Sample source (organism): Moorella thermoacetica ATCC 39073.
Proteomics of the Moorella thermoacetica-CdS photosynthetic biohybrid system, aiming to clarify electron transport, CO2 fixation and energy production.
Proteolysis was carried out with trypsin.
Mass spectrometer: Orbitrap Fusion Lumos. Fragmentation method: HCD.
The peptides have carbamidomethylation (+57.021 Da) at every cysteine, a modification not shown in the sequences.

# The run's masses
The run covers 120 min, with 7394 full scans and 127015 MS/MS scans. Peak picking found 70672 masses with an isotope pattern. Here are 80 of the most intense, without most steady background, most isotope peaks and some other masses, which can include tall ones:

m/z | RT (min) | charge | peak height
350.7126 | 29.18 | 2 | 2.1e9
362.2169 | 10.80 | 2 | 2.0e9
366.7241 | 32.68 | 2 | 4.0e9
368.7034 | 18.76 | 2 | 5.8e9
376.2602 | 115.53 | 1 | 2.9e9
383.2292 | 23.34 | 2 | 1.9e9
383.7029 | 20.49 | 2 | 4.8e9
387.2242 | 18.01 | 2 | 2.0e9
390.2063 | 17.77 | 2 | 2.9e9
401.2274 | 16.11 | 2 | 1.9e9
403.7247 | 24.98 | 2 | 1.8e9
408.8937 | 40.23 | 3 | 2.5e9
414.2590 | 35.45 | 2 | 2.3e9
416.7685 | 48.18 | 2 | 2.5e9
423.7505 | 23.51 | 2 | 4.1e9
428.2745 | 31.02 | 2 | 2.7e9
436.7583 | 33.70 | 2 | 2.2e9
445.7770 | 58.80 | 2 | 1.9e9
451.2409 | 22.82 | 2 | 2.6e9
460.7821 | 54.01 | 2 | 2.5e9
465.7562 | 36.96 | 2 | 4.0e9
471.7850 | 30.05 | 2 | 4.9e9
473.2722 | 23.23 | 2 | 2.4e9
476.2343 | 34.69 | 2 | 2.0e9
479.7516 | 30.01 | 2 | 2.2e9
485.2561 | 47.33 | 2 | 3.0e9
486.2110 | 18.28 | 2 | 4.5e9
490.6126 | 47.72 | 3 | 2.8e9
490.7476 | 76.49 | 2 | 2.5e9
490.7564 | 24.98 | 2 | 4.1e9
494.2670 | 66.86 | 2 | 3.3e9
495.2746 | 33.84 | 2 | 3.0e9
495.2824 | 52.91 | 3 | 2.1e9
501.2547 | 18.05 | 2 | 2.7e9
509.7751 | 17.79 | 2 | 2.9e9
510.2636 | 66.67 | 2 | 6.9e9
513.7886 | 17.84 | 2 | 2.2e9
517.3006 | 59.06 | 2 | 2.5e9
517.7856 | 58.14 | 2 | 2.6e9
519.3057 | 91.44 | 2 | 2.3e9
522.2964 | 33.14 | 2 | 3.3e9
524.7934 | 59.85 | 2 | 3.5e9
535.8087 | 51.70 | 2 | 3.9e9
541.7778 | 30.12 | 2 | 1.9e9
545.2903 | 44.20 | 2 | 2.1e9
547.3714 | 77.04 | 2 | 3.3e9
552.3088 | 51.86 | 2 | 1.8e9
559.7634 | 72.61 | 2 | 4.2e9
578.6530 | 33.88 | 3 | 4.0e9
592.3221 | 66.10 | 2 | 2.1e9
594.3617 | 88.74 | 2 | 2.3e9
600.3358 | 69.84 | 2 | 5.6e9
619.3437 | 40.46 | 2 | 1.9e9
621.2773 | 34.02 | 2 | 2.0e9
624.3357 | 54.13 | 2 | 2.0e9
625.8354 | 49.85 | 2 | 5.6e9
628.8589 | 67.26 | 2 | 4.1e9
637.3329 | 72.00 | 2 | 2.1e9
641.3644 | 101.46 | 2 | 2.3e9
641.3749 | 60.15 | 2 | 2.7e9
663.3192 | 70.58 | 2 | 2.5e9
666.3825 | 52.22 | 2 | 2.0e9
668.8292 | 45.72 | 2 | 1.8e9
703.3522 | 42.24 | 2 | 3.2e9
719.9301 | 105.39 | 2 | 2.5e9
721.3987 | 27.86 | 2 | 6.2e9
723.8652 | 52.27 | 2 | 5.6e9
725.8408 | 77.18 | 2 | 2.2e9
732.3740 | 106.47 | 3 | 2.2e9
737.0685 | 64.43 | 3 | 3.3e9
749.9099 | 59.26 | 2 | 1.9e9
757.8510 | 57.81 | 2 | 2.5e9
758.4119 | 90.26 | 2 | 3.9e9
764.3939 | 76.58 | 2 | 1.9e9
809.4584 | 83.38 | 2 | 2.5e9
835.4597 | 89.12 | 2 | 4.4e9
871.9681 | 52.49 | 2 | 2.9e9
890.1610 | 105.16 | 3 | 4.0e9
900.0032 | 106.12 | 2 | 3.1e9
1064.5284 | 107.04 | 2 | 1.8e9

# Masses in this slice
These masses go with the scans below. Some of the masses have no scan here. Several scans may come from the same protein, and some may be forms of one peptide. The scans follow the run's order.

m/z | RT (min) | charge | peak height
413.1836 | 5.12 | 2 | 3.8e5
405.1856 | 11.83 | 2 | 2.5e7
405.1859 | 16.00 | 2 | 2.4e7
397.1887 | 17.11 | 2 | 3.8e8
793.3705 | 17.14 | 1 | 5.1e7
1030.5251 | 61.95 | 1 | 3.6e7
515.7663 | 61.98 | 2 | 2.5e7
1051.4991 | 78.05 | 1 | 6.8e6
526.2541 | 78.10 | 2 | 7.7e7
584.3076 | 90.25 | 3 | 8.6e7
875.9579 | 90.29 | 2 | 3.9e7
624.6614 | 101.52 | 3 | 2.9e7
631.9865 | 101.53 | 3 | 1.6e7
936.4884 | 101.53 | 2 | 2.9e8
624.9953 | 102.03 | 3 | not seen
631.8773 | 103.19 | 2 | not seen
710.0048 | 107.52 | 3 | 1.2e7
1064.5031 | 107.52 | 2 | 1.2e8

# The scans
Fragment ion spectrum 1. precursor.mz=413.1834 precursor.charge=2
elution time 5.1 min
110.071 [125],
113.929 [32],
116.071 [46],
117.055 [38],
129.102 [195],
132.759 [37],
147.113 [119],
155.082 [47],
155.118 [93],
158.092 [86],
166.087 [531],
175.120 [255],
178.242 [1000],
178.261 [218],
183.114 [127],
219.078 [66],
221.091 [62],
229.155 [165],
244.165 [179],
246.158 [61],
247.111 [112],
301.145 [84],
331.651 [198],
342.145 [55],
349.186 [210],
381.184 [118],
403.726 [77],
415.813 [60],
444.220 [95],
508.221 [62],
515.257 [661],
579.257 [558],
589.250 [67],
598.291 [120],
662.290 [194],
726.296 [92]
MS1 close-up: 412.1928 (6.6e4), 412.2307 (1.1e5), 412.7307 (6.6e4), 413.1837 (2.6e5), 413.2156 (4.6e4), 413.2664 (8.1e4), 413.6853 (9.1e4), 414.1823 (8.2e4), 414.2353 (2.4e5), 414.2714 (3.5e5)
Candidates:
  VM[Oxidation]AAM[Oxidation]DR (confidence 99%)
Ion assignments: {"515.257": "y5-CH4SO", "579.257": "y5", "175.120": "y1", "183.114": "b2-CH4SO", "381.184": "parent-CH4SO^2", "247.111": "b2", "444.220": "y4-CH4SO", "726.296": "y6", "158.092": "y1-NH3", "508.221": "y4"}

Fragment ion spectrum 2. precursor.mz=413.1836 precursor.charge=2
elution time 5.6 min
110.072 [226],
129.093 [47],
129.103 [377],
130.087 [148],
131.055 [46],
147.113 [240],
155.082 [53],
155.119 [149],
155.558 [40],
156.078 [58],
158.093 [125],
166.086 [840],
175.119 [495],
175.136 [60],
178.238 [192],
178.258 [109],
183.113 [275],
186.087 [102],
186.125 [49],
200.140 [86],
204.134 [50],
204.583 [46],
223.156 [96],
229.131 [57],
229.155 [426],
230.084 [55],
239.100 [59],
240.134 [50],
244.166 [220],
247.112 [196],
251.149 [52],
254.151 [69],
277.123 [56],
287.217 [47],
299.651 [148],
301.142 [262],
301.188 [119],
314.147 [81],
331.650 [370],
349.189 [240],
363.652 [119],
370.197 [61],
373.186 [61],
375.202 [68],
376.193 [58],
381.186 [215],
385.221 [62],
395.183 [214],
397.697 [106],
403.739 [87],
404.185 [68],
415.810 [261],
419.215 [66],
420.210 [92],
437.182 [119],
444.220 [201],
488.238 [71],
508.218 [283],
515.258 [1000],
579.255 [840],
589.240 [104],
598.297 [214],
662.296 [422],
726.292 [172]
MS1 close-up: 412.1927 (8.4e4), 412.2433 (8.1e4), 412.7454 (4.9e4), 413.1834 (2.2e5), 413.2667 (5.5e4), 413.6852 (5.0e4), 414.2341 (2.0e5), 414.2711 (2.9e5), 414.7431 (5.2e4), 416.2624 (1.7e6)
The same precursor as scan 1 and at about the same time. The peaks in common include that scan's b2, y1, y4, y5 and y6.
Candidates:
  VM[Oxidation]AAM[Oxidation]DR (confidence 99%)
Ion assignments: {"515.258": "y5-CH4SO", "579.255": "y5", "175.119": "y1", "662.296": "y6-CH4SO", "331.650": "y6-CH4SO^2", "508.218": "y4", "183.113": "b2-CH4SO", "381.186": "parent-CH4SO^2", "444.220": "y4-CH4SO", "247.112": "b2", "726.292": "y6", "158.093": "y1-NH3", "363.652": "y6^2", "437.182": "y3", "254.151": "b3-CH4SO", "404.185": "parent-H2O^2", "373.186": "y3-CH4SO"}

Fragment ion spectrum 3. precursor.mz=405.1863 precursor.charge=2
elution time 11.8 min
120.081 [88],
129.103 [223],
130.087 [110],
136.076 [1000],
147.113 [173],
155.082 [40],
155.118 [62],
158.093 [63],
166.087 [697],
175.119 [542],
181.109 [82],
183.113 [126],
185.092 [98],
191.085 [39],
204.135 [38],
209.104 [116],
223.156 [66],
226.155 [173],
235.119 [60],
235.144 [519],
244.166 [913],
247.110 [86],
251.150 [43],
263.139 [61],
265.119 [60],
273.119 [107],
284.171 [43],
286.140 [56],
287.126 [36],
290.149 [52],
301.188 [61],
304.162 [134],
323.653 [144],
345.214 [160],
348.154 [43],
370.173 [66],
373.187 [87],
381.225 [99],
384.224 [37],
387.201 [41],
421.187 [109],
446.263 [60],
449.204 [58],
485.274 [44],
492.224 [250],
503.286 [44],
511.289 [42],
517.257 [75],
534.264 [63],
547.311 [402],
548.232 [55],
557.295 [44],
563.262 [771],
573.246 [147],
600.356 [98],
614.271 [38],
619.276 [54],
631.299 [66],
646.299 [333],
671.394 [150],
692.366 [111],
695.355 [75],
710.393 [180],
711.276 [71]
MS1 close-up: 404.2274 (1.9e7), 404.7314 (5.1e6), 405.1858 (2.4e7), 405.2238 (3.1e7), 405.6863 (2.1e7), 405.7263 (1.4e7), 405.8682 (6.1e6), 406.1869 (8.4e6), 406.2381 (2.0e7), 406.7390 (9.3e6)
Relative to scan 1, this peptide measures about 15.99 Da lighter. Recurring here: scan 1's b2 and y1. Shifted by that mass: that scan's y4 to 492.224, y5 to 563.262.
Candidates:
  VM[Oxidation]AAMDR (confidence 99%)
Ion assignments: {"563.262": "y5", "175.119": "y1", "646.299": "y6-CH4SO", "492.224": "y4", "183.113": "b2-CH4SO", "421.187": "y3", "273.119": "y2-NH3", "373.187": "parent-CH4SO^2", "247.110": "b2", "158.093": "y1-NH3", "290.149": "y2"}

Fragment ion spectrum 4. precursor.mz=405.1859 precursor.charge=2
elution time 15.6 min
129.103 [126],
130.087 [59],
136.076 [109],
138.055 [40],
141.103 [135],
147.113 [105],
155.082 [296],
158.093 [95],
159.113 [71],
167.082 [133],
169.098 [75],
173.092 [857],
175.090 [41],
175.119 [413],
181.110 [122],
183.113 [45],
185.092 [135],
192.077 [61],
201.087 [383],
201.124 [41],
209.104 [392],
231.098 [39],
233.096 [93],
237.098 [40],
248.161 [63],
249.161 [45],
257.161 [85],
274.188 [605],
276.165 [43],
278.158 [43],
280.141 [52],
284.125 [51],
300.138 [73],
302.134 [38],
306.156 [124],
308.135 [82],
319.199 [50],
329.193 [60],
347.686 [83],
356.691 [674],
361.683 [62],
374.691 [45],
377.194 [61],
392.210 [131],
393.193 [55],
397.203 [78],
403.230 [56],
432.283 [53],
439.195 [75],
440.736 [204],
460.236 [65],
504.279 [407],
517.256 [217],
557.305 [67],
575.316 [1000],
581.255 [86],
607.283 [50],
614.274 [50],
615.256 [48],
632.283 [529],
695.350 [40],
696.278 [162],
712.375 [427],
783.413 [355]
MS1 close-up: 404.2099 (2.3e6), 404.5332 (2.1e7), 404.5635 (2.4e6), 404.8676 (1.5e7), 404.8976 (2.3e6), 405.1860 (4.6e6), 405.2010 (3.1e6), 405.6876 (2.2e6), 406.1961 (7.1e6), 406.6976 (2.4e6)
Candidates:
  VMAAM[Oxidation]DR (confidence 30%)
  VM[Oxidation]AAMDR (confidence 30%)
The peaks do not settle the modification site.
Ion assignments, taking the likeliest candidate: {"175.119": "y1", "158.093": "y1-NH3"}
Likely also present: AEMPAHATEVR/3 at m/z 404.53, with b2 201.087, y2 274.188, y3 403.230, y4 504.279, y5 575.316, y6 712.375, y7 783.413

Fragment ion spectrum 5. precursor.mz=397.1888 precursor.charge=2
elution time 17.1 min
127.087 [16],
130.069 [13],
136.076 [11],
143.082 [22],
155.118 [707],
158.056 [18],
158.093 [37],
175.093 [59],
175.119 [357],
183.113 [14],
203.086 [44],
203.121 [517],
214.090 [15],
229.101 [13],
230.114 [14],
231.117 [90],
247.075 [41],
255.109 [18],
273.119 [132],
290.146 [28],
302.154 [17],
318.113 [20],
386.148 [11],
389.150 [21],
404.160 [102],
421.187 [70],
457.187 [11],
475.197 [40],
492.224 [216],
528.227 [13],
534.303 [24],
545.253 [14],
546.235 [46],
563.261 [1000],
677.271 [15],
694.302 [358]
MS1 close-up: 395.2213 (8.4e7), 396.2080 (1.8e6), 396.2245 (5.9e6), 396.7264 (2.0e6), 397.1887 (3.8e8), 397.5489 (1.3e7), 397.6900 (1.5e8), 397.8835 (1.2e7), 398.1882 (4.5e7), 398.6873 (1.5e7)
Compared with scan 3, this peptide measures about 16.00 Da lighter. Recurring here: scan 3's y1, y2, y3, y4 and y5. Shifted by that mass: that scan's b2 to 231.117.
Candidates:
  VMAAMDR (confidence 99%)
Ion assignments: {"563.261": "y5", "203.121": "a2", "694.302": "y6", "175.119": "y1", "492.224": "y4", "273.119": "y2-NH3", "404.160": "y3-NH3", "231.117": "b2", "421.187": "y3", "546.235": "y5-NH3", "203.086": "MA internal", "247.075": "MD internal", "475.197": "y4-NH3", "158.093": "y1-NH3", "290.146": "y2", "143.082": "AA internal", "389.150": "AAMD internal", "318.113": "AMD internal", "302.154": "b3", "677.271": "y6-NH3", "545.253": "y5-H2O"}

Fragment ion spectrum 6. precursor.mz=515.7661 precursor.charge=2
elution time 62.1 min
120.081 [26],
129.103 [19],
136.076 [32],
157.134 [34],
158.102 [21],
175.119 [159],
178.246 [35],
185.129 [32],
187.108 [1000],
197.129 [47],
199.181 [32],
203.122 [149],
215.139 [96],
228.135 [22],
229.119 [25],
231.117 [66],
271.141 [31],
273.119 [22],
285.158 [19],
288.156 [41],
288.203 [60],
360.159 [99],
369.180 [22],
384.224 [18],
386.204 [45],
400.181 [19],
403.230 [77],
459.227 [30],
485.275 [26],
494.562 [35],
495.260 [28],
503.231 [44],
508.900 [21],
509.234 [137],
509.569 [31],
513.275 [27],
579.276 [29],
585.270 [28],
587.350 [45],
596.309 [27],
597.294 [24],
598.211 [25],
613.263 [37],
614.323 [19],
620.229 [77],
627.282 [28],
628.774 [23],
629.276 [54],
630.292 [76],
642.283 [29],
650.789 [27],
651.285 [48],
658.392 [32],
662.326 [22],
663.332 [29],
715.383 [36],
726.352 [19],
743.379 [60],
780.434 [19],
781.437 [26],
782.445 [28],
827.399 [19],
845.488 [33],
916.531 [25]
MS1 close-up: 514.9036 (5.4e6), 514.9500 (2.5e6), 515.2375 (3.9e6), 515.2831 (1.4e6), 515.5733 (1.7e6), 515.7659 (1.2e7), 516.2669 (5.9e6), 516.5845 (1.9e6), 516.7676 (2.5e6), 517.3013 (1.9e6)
Candidates:
  MVEVGNITPA (confidence 99%)
Ion assignments: {"187.108": "y2", "203.122": "a2", "360.159": "b3", "215.139": "IT internal", "630.292": "b6", "231.117": "b2", "743.379": "b7", "197.129": "IT-H2O internal", "386.204": "GNIT internal", "288.156": "y3", "613.263": "b6-NH3", "715.383": "a7", "271.141": "VGN internal", "459.227": "b4", "229.119": "VE internal", "228.135": "NI internal", "285.158": "GNI internal", "400.181": "EVGN internal", "726.352": "b7-NH3", "827.399": "b8-NH3", "384.224": "VGNI internal"}

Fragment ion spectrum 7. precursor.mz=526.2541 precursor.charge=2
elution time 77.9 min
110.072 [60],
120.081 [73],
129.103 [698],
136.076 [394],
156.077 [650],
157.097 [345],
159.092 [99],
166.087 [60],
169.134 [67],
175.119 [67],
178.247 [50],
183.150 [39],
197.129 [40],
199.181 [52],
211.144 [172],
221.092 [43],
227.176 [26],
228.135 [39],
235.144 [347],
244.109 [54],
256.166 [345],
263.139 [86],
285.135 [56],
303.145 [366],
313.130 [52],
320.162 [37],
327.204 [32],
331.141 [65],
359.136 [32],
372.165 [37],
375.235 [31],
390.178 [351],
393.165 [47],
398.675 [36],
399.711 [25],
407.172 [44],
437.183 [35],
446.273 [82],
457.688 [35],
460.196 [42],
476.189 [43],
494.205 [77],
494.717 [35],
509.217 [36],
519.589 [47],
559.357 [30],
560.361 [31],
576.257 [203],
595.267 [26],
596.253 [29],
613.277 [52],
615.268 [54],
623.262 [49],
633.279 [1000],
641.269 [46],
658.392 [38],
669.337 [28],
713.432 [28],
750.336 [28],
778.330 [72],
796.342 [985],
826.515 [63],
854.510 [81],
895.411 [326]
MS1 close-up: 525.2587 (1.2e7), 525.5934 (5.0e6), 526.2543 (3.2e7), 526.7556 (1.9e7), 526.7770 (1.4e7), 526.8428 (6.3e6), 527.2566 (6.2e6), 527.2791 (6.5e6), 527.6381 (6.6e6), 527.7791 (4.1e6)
Candidates:
  GVVYGWSFH (confidence 99%)
Ion assignments: {"633.279": "y5", "796.342": "y6", "129.103": "a2", "156.077": "y1", "136.076": "imm(Y)", "303.145": "y2", "390.178": "y3", "235.144": "VY-CO internal", "157.097": "b2", "256.166": "b3", "895.411": "y7", "576.257": "y4", "159.092": "imm(W)", "263.139": "VY internal", "494.205": "YGWS internal", "120.081": "imm(F)", "778.330": "y6-H2O", "331.141": "GWS internal", "110.072": "imm(H)", "285.135": "y2-H2O", "615.268": "y5-H2O", "244.109": "GW internal", "313.130": "GWS-H2O internal", "407.172": "YGW internal", "221.092": "YG internal", "320.162": "VYG internal", "372.165": "y3-H2O", "398.675": "y6^2"}

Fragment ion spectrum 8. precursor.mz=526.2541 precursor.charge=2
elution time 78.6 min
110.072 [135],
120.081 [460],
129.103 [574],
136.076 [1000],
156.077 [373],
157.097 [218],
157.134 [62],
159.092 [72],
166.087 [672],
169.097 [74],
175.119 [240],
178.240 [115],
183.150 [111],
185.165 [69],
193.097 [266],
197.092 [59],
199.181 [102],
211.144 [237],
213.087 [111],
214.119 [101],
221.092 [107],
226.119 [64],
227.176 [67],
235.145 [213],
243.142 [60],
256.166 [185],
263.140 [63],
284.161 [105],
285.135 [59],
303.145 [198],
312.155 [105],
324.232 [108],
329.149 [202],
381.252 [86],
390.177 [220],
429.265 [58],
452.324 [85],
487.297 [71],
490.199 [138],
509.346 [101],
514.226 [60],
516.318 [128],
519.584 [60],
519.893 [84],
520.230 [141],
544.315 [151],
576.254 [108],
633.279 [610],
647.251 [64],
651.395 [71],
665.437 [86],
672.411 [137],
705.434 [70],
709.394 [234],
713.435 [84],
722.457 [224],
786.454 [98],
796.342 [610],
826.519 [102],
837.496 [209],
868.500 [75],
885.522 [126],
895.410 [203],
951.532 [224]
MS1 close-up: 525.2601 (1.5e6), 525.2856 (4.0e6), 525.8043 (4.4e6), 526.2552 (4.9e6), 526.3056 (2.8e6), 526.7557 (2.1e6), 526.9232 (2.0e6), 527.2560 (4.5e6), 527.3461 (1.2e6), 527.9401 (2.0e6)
Same precursor as scan 7. The peaks in common include that scan's b3, y1, y2, y3, y4, y5, y6 and y7.
Candidates:
  GVVYGWSFH (confidence 99%)
Ion assignments: {"136.076": "imm(Y)", "633.279": "y5", "796.342": "y6", "129.103": "a2", "120.081": "imm(F)", "156.077": "y1", "193.097": "YG-CO internal", "390.177": "y3", "157.097": "b2", "235.145": "VY-CO internal", "895.410": "y7", "303.145": "y2", "256.166": "b3", "110.072": "imm(H)", "576.254": "y4", "221.092": "YG internal", "159.092": "imm(W)", "263.140": "VY internal", "285.135": "y2-H2O"}

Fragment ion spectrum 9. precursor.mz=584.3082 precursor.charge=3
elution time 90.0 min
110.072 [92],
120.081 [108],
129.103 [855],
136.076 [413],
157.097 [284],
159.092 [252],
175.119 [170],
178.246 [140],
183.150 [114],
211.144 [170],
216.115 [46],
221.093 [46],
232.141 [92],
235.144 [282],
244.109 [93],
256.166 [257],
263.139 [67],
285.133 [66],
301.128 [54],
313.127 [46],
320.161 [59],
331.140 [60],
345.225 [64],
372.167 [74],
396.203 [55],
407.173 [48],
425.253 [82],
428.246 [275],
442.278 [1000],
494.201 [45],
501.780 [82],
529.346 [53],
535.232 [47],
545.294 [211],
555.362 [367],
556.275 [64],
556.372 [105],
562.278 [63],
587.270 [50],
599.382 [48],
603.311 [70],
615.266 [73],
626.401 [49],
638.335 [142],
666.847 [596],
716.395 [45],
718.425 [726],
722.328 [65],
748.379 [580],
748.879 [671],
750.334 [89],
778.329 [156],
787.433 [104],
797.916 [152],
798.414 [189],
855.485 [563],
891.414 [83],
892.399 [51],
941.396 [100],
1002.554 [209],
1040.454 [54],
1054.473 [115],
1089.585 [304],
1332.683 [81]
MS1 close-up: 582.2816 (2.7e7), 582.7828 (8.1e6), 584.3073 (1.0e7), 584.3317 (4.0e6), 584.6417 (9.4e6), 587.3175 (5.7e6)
Relative to scan 7, the neutral mass is about 699.41 Da heavier. Shared peaks include scan 7's b2 and b3. Shifted by that mass, divided by the ion's charge: that scan's y1 to 855.485 (y7 here), y2 to 1002.554 (y8 here), y3 to 1089.585 (y9 here), y5 to 1332.683 (y11 here), y6^2 to 748.379 (y12^2 here).
Candidates:
  GVVYGWSFHYIPIGR (confidence 99%)
Ion assignments: {"442.278": "y4", "129.103": "a2", "718.425": "y6", "748.879": "y12^2+i", "666.847": "y11^2", "748.379": "y12^2", "855.485": "y7", "136.076": "imm(Y)", "555.362": "y5", "1089.585": "y9", "157.097": "b2", "235.144": "VY-CO internal", "428.246": "y7^2", "256.166": "b3", "159.092": "imm(W)", "545.294": "y9^2", "1002.554": "y8", "798.414": "y13^2+i", "211.144": "IP internal", "175.119": "y1", "797.916": "y13^2", "638.335": "y10^2", "183.150": "IP-CO internal", "120.081": "imm(F)", "244.109": "GW internal", "110.072": "imm(H)", "232.141": "y2", "501.780": "y8^2", "425.253": "y4-NH3", "1332.683": "y11", "372.167": "SFH internal", "263.139": "VY internal", "285.133": "FH internal", "345.225": "y3", "331.140": "GWS internal", "320.161": "VYG internal", "301.128": "HY internal", "407.173": "YGW internal", "535.232": "SFHY internal", "221.093": "YG internal", "216.115": "GW-CO internal", "494.201": "YGWS internal"}

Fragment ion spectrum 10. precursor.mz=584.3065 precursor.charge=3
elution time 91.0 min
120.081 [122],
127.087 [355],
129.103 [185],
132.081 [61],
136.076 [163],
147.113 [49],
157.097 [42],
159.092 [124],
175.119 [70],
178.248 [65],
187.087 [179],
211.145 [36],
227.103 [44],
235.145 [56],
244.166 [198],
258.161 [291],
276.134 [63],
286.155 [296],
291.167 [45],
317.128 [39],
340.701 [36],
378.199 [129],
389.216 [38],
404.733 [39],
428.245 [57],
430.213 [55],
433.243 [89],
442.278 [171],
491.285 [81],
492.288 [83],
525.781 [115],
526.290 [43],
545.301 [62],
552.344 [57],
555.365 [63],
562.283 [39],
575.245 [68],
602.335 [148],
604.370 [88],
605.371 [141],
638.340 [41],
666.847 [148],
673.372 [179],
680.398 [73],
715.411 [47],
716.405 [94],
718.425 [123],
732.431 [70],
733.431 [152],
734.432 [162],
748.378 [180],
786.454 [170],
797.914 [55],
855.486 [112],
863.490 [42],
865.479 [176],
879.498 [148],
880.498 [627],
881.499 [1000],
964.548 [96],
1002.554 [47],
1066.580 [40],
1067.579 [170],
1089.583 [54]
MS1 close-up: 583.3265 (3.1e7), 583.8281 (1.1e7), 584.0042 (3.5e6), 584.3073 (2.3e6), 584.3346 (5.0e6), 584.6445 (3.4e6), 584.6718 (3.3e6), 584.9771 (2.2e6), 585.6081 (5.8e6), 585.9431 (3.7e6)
Same precursor as scan 9. Shared peaks include that scan's y7^2, y8, y9, y9^2, y10^2, y11^2, y12^2 and y13^2.
Candidates:
  GVVYGWSFHYIPIGR (confidence 99%)
Ion assignments: {"129.103": "a2", "748.378": "y12^2", "442.278": "y4", "136.076": "imm(Y)", "666.847": "y11^2", "159.092": "imm(W)", "718.425": "y6", "120.081": "imm(F)", "855.486": "y7", "175.119": "y1", "555.365": "y5", "545.301": "y9^2", "428.245": "y7^2", "797.914": "y13^2", "1089.583": "y9", "1002.554": "y8", "157.097": "b2", "638.340": "y10^2"}
Likely also present: VWFQLLSGSK/2 at m/z 582.82, with y1 147.113, b2 286.155, y3 291.167, y4 378.199, y5 491.285, y6 604.370, y7 732.431, y8 879.498

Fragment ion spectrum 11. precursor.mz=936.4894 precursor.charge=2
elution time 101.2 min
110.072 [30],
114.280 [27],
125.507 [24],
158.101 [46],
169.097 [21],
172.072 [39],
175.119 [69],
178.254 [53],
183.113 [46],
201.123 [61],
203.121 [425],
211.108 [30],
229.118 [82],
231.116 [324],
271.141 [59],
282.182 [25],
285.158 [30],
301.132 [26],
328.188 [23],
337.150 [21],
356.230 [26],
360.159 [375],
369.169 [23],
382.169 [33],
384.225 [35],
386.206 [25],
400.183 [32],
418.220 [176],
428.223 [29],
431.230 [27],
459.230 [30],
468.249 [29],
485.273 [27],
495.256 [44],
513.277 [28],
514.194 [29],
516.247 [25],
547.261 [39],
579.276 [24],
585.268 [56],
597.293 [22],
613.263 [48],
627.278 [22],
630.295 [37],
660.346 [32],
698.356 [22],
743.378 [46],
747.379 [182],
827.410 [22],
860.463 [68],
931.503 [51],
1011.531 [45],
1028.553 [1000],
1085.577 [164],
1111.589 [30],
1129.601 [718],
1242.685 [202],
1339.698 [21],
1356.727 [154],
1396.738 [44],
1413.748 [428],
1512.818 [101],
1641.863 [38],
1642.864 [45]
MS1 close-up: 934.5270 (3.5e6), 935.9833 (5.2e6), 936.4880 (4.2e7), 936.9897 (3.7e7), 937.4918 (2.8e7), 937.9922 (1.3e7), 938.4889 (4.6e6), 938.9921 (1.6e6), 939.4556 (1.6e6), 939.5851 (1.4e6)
Relative to scan 6, the neutral mass is about 841.45 Da heavier. Recurring here: that scan's b2, b3, b4, b6 and b7. Moved by the same mass: scan 6's y2 to 1028.553 (y9 here), y3 to 1129.601 (y10 here).
Candidates:
  MVEVGNITPAISLEGWR (confidence 99%)
Ion assignments: {"1028.553": "y9", "1129.601": "y10", "1413.748": "y13", "203.121": "a2", "360.159": "b3", "231.116": "b2", "1242.685": "y11", "747.379": "y6", "418.220": "y3", "1356.727": "y12", "1512.818": "y14", "229.118": "VE internal", "175.119": "y1", "860.463": "y7", "201.123": "IS internal", "271.141": "VGN internal", "931.503": "y8", "613.263": "b6-NH3", "743.378": "b7", "183.113": "IS-H2O internal", "1011.531": "y9-NH3", "1642.864": "y15+i", "172.072": "GN internal", "547.261": "y4", "1641.863": "y15", "630.295": "b6", "384.225": "VGNI internal", "660.346": "y5", "400.183": "EVGN internal", "459.230": "b4", "1111.589": "y10-H2O", "285.158": "GNI internal", "211.108": "VE-H2O internal", "431.230": "a4", "386.206": "GNIT internal", "516.247": "b5", "282.182": "PAI internal", "328.188": "VEV internal", "1339.698": "y12-NH3", "169.097": "PA internal"}

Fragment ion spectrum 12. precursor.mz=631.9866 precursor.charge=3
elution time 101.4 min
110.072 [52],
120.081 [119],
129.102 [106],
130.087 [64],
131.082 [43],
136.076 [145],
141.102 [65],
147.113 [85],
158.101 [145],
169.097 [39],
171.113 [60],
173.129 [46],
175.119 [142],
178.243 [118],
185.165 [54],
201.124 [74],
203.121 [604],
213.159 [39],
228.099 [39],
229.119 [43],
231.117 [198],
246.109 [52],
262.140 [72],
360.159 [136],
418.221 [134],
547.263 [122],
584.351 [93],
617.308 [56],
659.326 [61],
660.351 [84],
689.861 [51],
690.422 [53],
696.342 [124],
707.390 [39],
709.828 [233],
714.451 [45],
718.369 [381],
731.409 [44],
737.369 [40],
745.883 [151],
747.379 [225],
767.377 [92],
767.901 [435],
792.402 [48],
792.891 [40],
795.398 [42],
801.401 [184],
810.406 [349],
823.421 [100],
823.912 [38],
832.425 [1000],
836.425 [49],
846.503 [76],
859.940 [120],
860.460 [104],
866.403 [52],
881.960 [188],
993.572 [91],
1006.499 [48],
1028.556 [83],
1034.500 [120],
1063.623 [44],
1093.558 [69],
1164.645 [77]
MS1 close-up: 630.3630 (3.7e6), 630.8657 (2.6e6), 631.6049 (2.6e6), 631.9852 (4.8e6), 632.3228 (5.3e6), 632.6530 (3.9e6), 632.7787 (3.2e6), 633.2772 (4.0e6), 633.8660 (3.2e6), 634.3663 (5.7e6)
Candidates: none found

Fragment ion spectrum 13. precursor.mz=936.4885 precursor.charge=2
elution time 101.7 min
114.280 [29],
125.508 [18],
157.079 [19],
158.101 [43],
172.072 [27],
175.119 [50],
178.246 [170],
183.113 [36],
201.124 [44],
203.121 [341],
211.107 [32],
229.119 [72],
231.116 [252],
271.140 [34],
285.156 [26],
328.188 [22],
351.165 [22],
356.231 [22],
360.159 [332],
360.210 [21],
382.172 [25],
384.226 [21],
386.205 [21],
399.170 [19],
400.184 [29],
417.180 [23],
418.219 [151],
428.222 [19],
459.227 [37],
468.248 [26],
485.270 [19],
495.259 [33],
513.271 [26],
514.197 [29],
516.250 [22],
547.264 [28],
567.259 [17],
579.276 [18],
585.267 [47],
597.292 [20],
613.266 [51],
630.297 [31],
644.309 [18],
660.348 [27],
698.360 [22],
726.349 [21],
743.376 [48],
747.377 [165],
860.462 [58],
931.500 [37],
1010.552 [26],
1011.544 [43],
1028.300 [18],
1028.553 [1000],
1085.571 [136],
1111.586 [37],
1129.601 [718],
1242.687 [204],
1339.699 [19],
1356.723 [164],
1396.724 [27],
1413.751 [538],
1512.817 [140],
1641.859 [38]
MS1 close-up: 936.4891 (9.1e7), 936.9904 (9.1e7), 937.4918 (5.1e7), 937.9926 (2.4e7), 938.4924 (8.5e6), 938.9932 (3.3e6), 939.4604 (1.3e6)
The same precursor as scan 11. The peaks in common include scan 11's y8, y9, y10, y11, y12, y13, y14 and y15.
Candidates:
  MVEVGNITPAISLEGWR (confidence 99%)
Ion assignments: {"1028.553": "y9", "1129.601": "y10", "1413.751": "y13", "203.121": "a2", "360.159": "b3", "231.116": "b2", "1242.687": "y11", "747.377": "y6", "1356.723": "y12", "418.219": "y3", "1512.817": "y14", "229.119": "VE internal", "860.462": "y7", "613.266": "b6-NH3", "175.119": "y1", "743.376": "b7", "201.124": "IS internal", "1641.859": "y15", "459.227": "b4", "931.500": "y8", "1111.586": "y10-H2O", "183.113": "IS-H2O internal", "271.140": "VGN internal", "211.107": "VE-H2O internal", "630.297": "b6", "400.184": "EVGN internal", "547.264": "y4", "660.348": "y5", "172.072": "GN internal", "1396.724": "y13-NH3", "1010.552": "y9-H2O", "285.156": "GNI internal", "516.250": "b5", "328.188": "VEV internal", "386.205": "GNIT internal", "384.226": "VGNI internal", "726.349": "b7-NH3", "1339.699": "y12-NH3"}

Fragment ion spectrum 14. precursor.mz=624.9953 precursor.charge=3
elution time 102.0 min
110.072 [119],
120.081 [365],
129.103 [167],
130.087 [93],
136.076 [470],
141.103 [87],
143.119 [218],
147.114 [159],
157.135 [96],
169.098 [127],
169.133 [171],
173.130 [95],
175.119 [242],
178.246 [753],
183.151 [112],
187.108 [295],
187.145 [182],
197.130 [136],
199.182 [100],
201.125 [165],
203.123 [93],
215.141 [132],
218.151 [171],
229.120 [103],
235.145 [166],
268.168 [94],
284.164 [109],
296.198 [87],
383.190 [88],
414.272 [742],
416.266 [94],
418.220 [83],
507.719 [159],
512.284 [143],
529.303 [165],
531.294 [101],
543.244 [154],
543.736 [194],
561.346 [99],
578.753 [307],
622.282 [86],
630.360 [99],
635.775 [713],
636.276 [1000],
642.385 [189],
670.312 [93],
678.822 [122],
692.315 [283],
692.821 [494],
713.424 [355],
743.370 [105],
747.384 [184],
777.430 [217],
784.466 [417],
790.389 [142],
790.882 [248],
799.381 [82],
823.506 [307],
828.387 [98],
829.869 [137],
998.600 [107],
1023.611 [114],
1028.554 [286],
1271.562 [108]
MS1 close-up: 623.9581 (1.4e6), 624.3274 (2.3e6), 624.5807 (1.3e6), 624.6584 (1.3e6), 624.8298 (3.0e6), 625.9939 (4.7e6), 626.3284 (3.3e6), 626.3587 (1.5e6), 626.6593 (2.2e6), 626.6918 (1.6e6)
Candidates:
  MVEVGNITPAISLEGWR with an M+1 precursor (confidence 50%)
Ion assignments: {"1028.554": "y9", "175.119": "y1", "747.384": "y6", "743.370": "b7", "203.123": "a2", "418.220": "y3"}

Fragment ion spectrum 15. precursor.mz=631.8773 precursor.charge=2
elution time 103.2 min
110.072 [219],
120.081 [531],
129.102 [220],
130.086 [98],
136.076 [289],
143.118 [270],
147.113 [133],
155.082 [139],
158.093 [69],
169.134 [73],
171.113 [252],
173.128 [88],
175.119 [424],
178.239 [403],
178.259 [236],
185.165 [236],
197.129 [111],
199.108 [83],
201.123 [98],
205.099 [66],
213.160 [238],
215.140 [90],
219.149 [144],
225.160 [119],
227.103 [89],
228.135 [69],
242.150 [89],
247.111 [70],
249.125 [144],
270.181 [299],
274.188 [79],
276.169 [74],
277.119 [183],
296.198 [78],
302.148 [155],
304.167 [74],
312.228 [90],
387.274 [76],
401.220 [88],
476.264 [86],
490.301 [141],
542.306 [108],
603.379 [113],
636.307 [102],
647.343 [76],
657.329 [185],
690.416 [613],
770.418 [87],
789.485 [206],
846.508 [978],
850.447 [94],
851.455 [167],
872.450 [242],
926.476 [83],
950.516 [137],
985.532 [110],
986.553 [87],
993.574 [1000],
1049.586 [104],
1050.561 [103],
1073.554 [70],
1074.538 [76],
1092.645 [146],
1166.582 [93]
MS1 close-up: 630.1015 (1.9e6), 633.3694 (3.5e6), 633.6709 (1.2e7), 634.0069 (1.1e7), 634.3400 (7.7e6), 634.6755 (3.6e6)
Candidates:
  GLVFGVSITITR (confidence 50%)
  GLVFGVSLTITR (confidence 50%)
I/L variants: identical fragment masses.
Ion assignments, taking the likeliest candidate: {"993.574": "y9", "846.508": "y8", "690.416": "y6", "120.081": "imm(F)", "175.119": "y1", "270.181": "b3", "143.118": "a2", "171.113": "b2", "213.160": "LV internal", "185.165": "LV-CO internal", "789.485": "y7", "1092.645": "y10", "490.301": "y4", "603.379": "y5", "197.129": "IT-H2O internal", "201.123": "SI internal", "215.140": "IT internal", "173.128": "SI-CO internal", "304.167": "VFG internal", "276.169": "y2", "158.093": "y1-NH3", "205.099": "FG internal"}

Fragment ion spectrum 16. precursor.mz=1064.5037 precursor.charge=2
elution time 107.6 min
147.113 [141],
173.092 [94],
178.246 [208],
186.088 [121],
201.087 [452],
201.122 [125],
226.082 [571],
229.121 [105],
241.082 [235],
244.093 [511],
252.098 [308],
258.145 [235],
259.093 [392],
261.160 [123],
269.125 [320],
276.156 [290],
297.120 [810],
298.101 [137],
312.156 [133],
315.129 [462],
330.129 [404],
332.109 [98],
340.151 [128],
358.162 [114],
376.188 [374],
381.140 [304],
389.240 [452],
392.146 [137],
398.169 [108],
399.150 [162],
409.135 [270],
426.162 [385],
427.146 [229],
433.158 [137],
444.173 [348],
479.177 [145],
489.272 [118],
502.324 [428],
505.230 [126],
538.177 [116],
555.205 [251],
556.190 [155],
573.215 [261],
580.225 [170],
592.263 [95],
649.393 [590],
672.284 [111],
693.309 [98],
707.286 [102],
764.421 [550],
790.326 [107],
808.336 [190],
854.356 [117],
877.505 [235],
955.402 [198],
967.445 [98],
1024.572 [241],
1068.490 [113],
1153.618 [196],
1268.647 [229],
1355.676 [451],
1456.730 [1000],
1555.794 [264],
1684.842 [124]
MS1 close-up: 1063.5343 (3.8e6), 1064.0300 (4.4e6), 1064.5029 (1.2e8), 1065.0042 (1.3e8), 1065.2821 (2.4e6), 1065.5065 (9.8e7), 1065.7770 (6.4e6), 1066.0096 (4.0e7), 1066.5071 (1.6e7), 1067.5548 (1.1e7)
Candidates:
  ENAEEVTSDEFIDFLLEK (confidence 99%)
Ion assignments: {"1456.730": "y12", "297.120": "b3-H2O", "649.393": "y5", "226.082": "b2-H2O", "764.421": "y6", "244.093": "b2", "315.129": "b3", "389.240": "y3", "201.087": "AE internal", "1355.676": "y11", "502.324": "y4", "330.129": "AEE internal", "259.093": "EE internal", "426.162": "b4-H2O", "376.188": "FID internal", "444.173": "b4", "276.156": "y2", "1555.794": "y13", "573.215": "b5", "555.205": "b5-H2O", "1024.572": "y8", "877.505": "y7", "258.145": "y2-H2O", "241.082": "EE-H2O internal", "1268.647": "y10", "427.146": "b4-NH3", "1153.618": "y9", "556.190": "b5-NH3", "479.177": "SDEF internal", "147.113": "y1", "298.101": "b3-NH3", "392.146": "DEF internal", "433.158": "TSDE internal", "340.151": "EEV-H2O internal", "505.230": "DEFI internal", "201.122": "VT internal", "1684.842": "y14", "261.160": "FI internal", "186.088": "NA internal", "489.272": "IDFL internal", "358.162": "EEV internal", "672.284": "b6", "229.121": "EV internal", "332.109": "SDE internal", "173.092": "AE-CO internal"}

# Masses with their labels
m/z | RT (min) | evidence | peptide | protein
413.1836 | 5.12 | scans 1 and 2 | VM[Oxidation]AAM[Oxidation]DR | Radical SAM (Q2RLX3)
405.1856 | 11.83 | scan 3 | VM[Oxidation]AAMDR | Radical SAM (Q2RLX3)
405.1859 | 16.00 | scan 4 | VMAAM[Oxidation]DR (only a guess) | Radical SAM (Q2RLX3), if the peptide is right
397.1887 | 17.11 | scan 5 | VMAAMDR | Radical SAM (Q2RLX3)
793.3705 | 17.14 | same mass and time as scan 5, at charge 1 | VMAAMDR | Radical SAM (Q2RLX3)
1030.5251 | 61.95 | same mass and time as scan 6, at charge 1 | MVEVGNITPA | Radical SAM (Q2RLX3)
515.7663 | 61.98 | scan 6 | MVEVGNITPA | Radical SAM (Q2RLX3)
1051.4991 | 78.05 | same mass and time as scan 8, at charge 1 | GVVYGWSFH | Radical SAM (Q2RLX3)
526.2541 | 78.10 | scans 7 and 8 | GVVYGWSFH | Radical SAM (Q2RLX3)
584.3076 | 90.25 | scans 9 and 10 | GVVYGWSFHYIPIGR | Radical SAM (Q2RLX3)
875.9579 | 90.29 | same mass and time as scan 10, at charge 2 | GVVYGWSFHYIPIGR | Radical SAM (Q2RLX3)
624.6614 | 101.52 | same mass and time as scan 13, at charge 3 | MVEVGNITPAISLEGWR | Radical SAM (Q2RLX3)
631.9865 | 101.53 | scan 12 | unknown | -
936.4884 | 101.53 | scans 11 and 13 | MVEVGNITPAISLEGWR | Radical SAM (Q2RLX3)
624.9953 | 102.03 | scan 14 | MVEVGNITPAISLEGWR with an M+1 precursor (uncertain) | Radical SAM (Q2RLX3), if the peptide is right
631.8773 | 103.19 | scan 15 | GLVFGVSITITR (I or L uncertain) | Radical SAM (Q2RLX3)
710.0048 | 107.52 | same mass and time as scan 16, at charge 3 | ENAEEVTSDEFIDFLLEK | Radical SAM (Q2RLX3)
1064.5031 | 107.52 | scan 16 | ENAEEVTSDEFIDFLLEK | Radical SAM (Q2RLX3)

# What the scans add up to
- Scans 1, 2, 3, 5, 6, 7, 8, 9, 10, 11, 13, 15 and 16: 7 peptides of Radical SAM (Moth_0231, Q2RLX3). These scans cover residues 222-238, 253-259 and 264-308 of its 479 residues. Scans 4 and 14 may belong here too.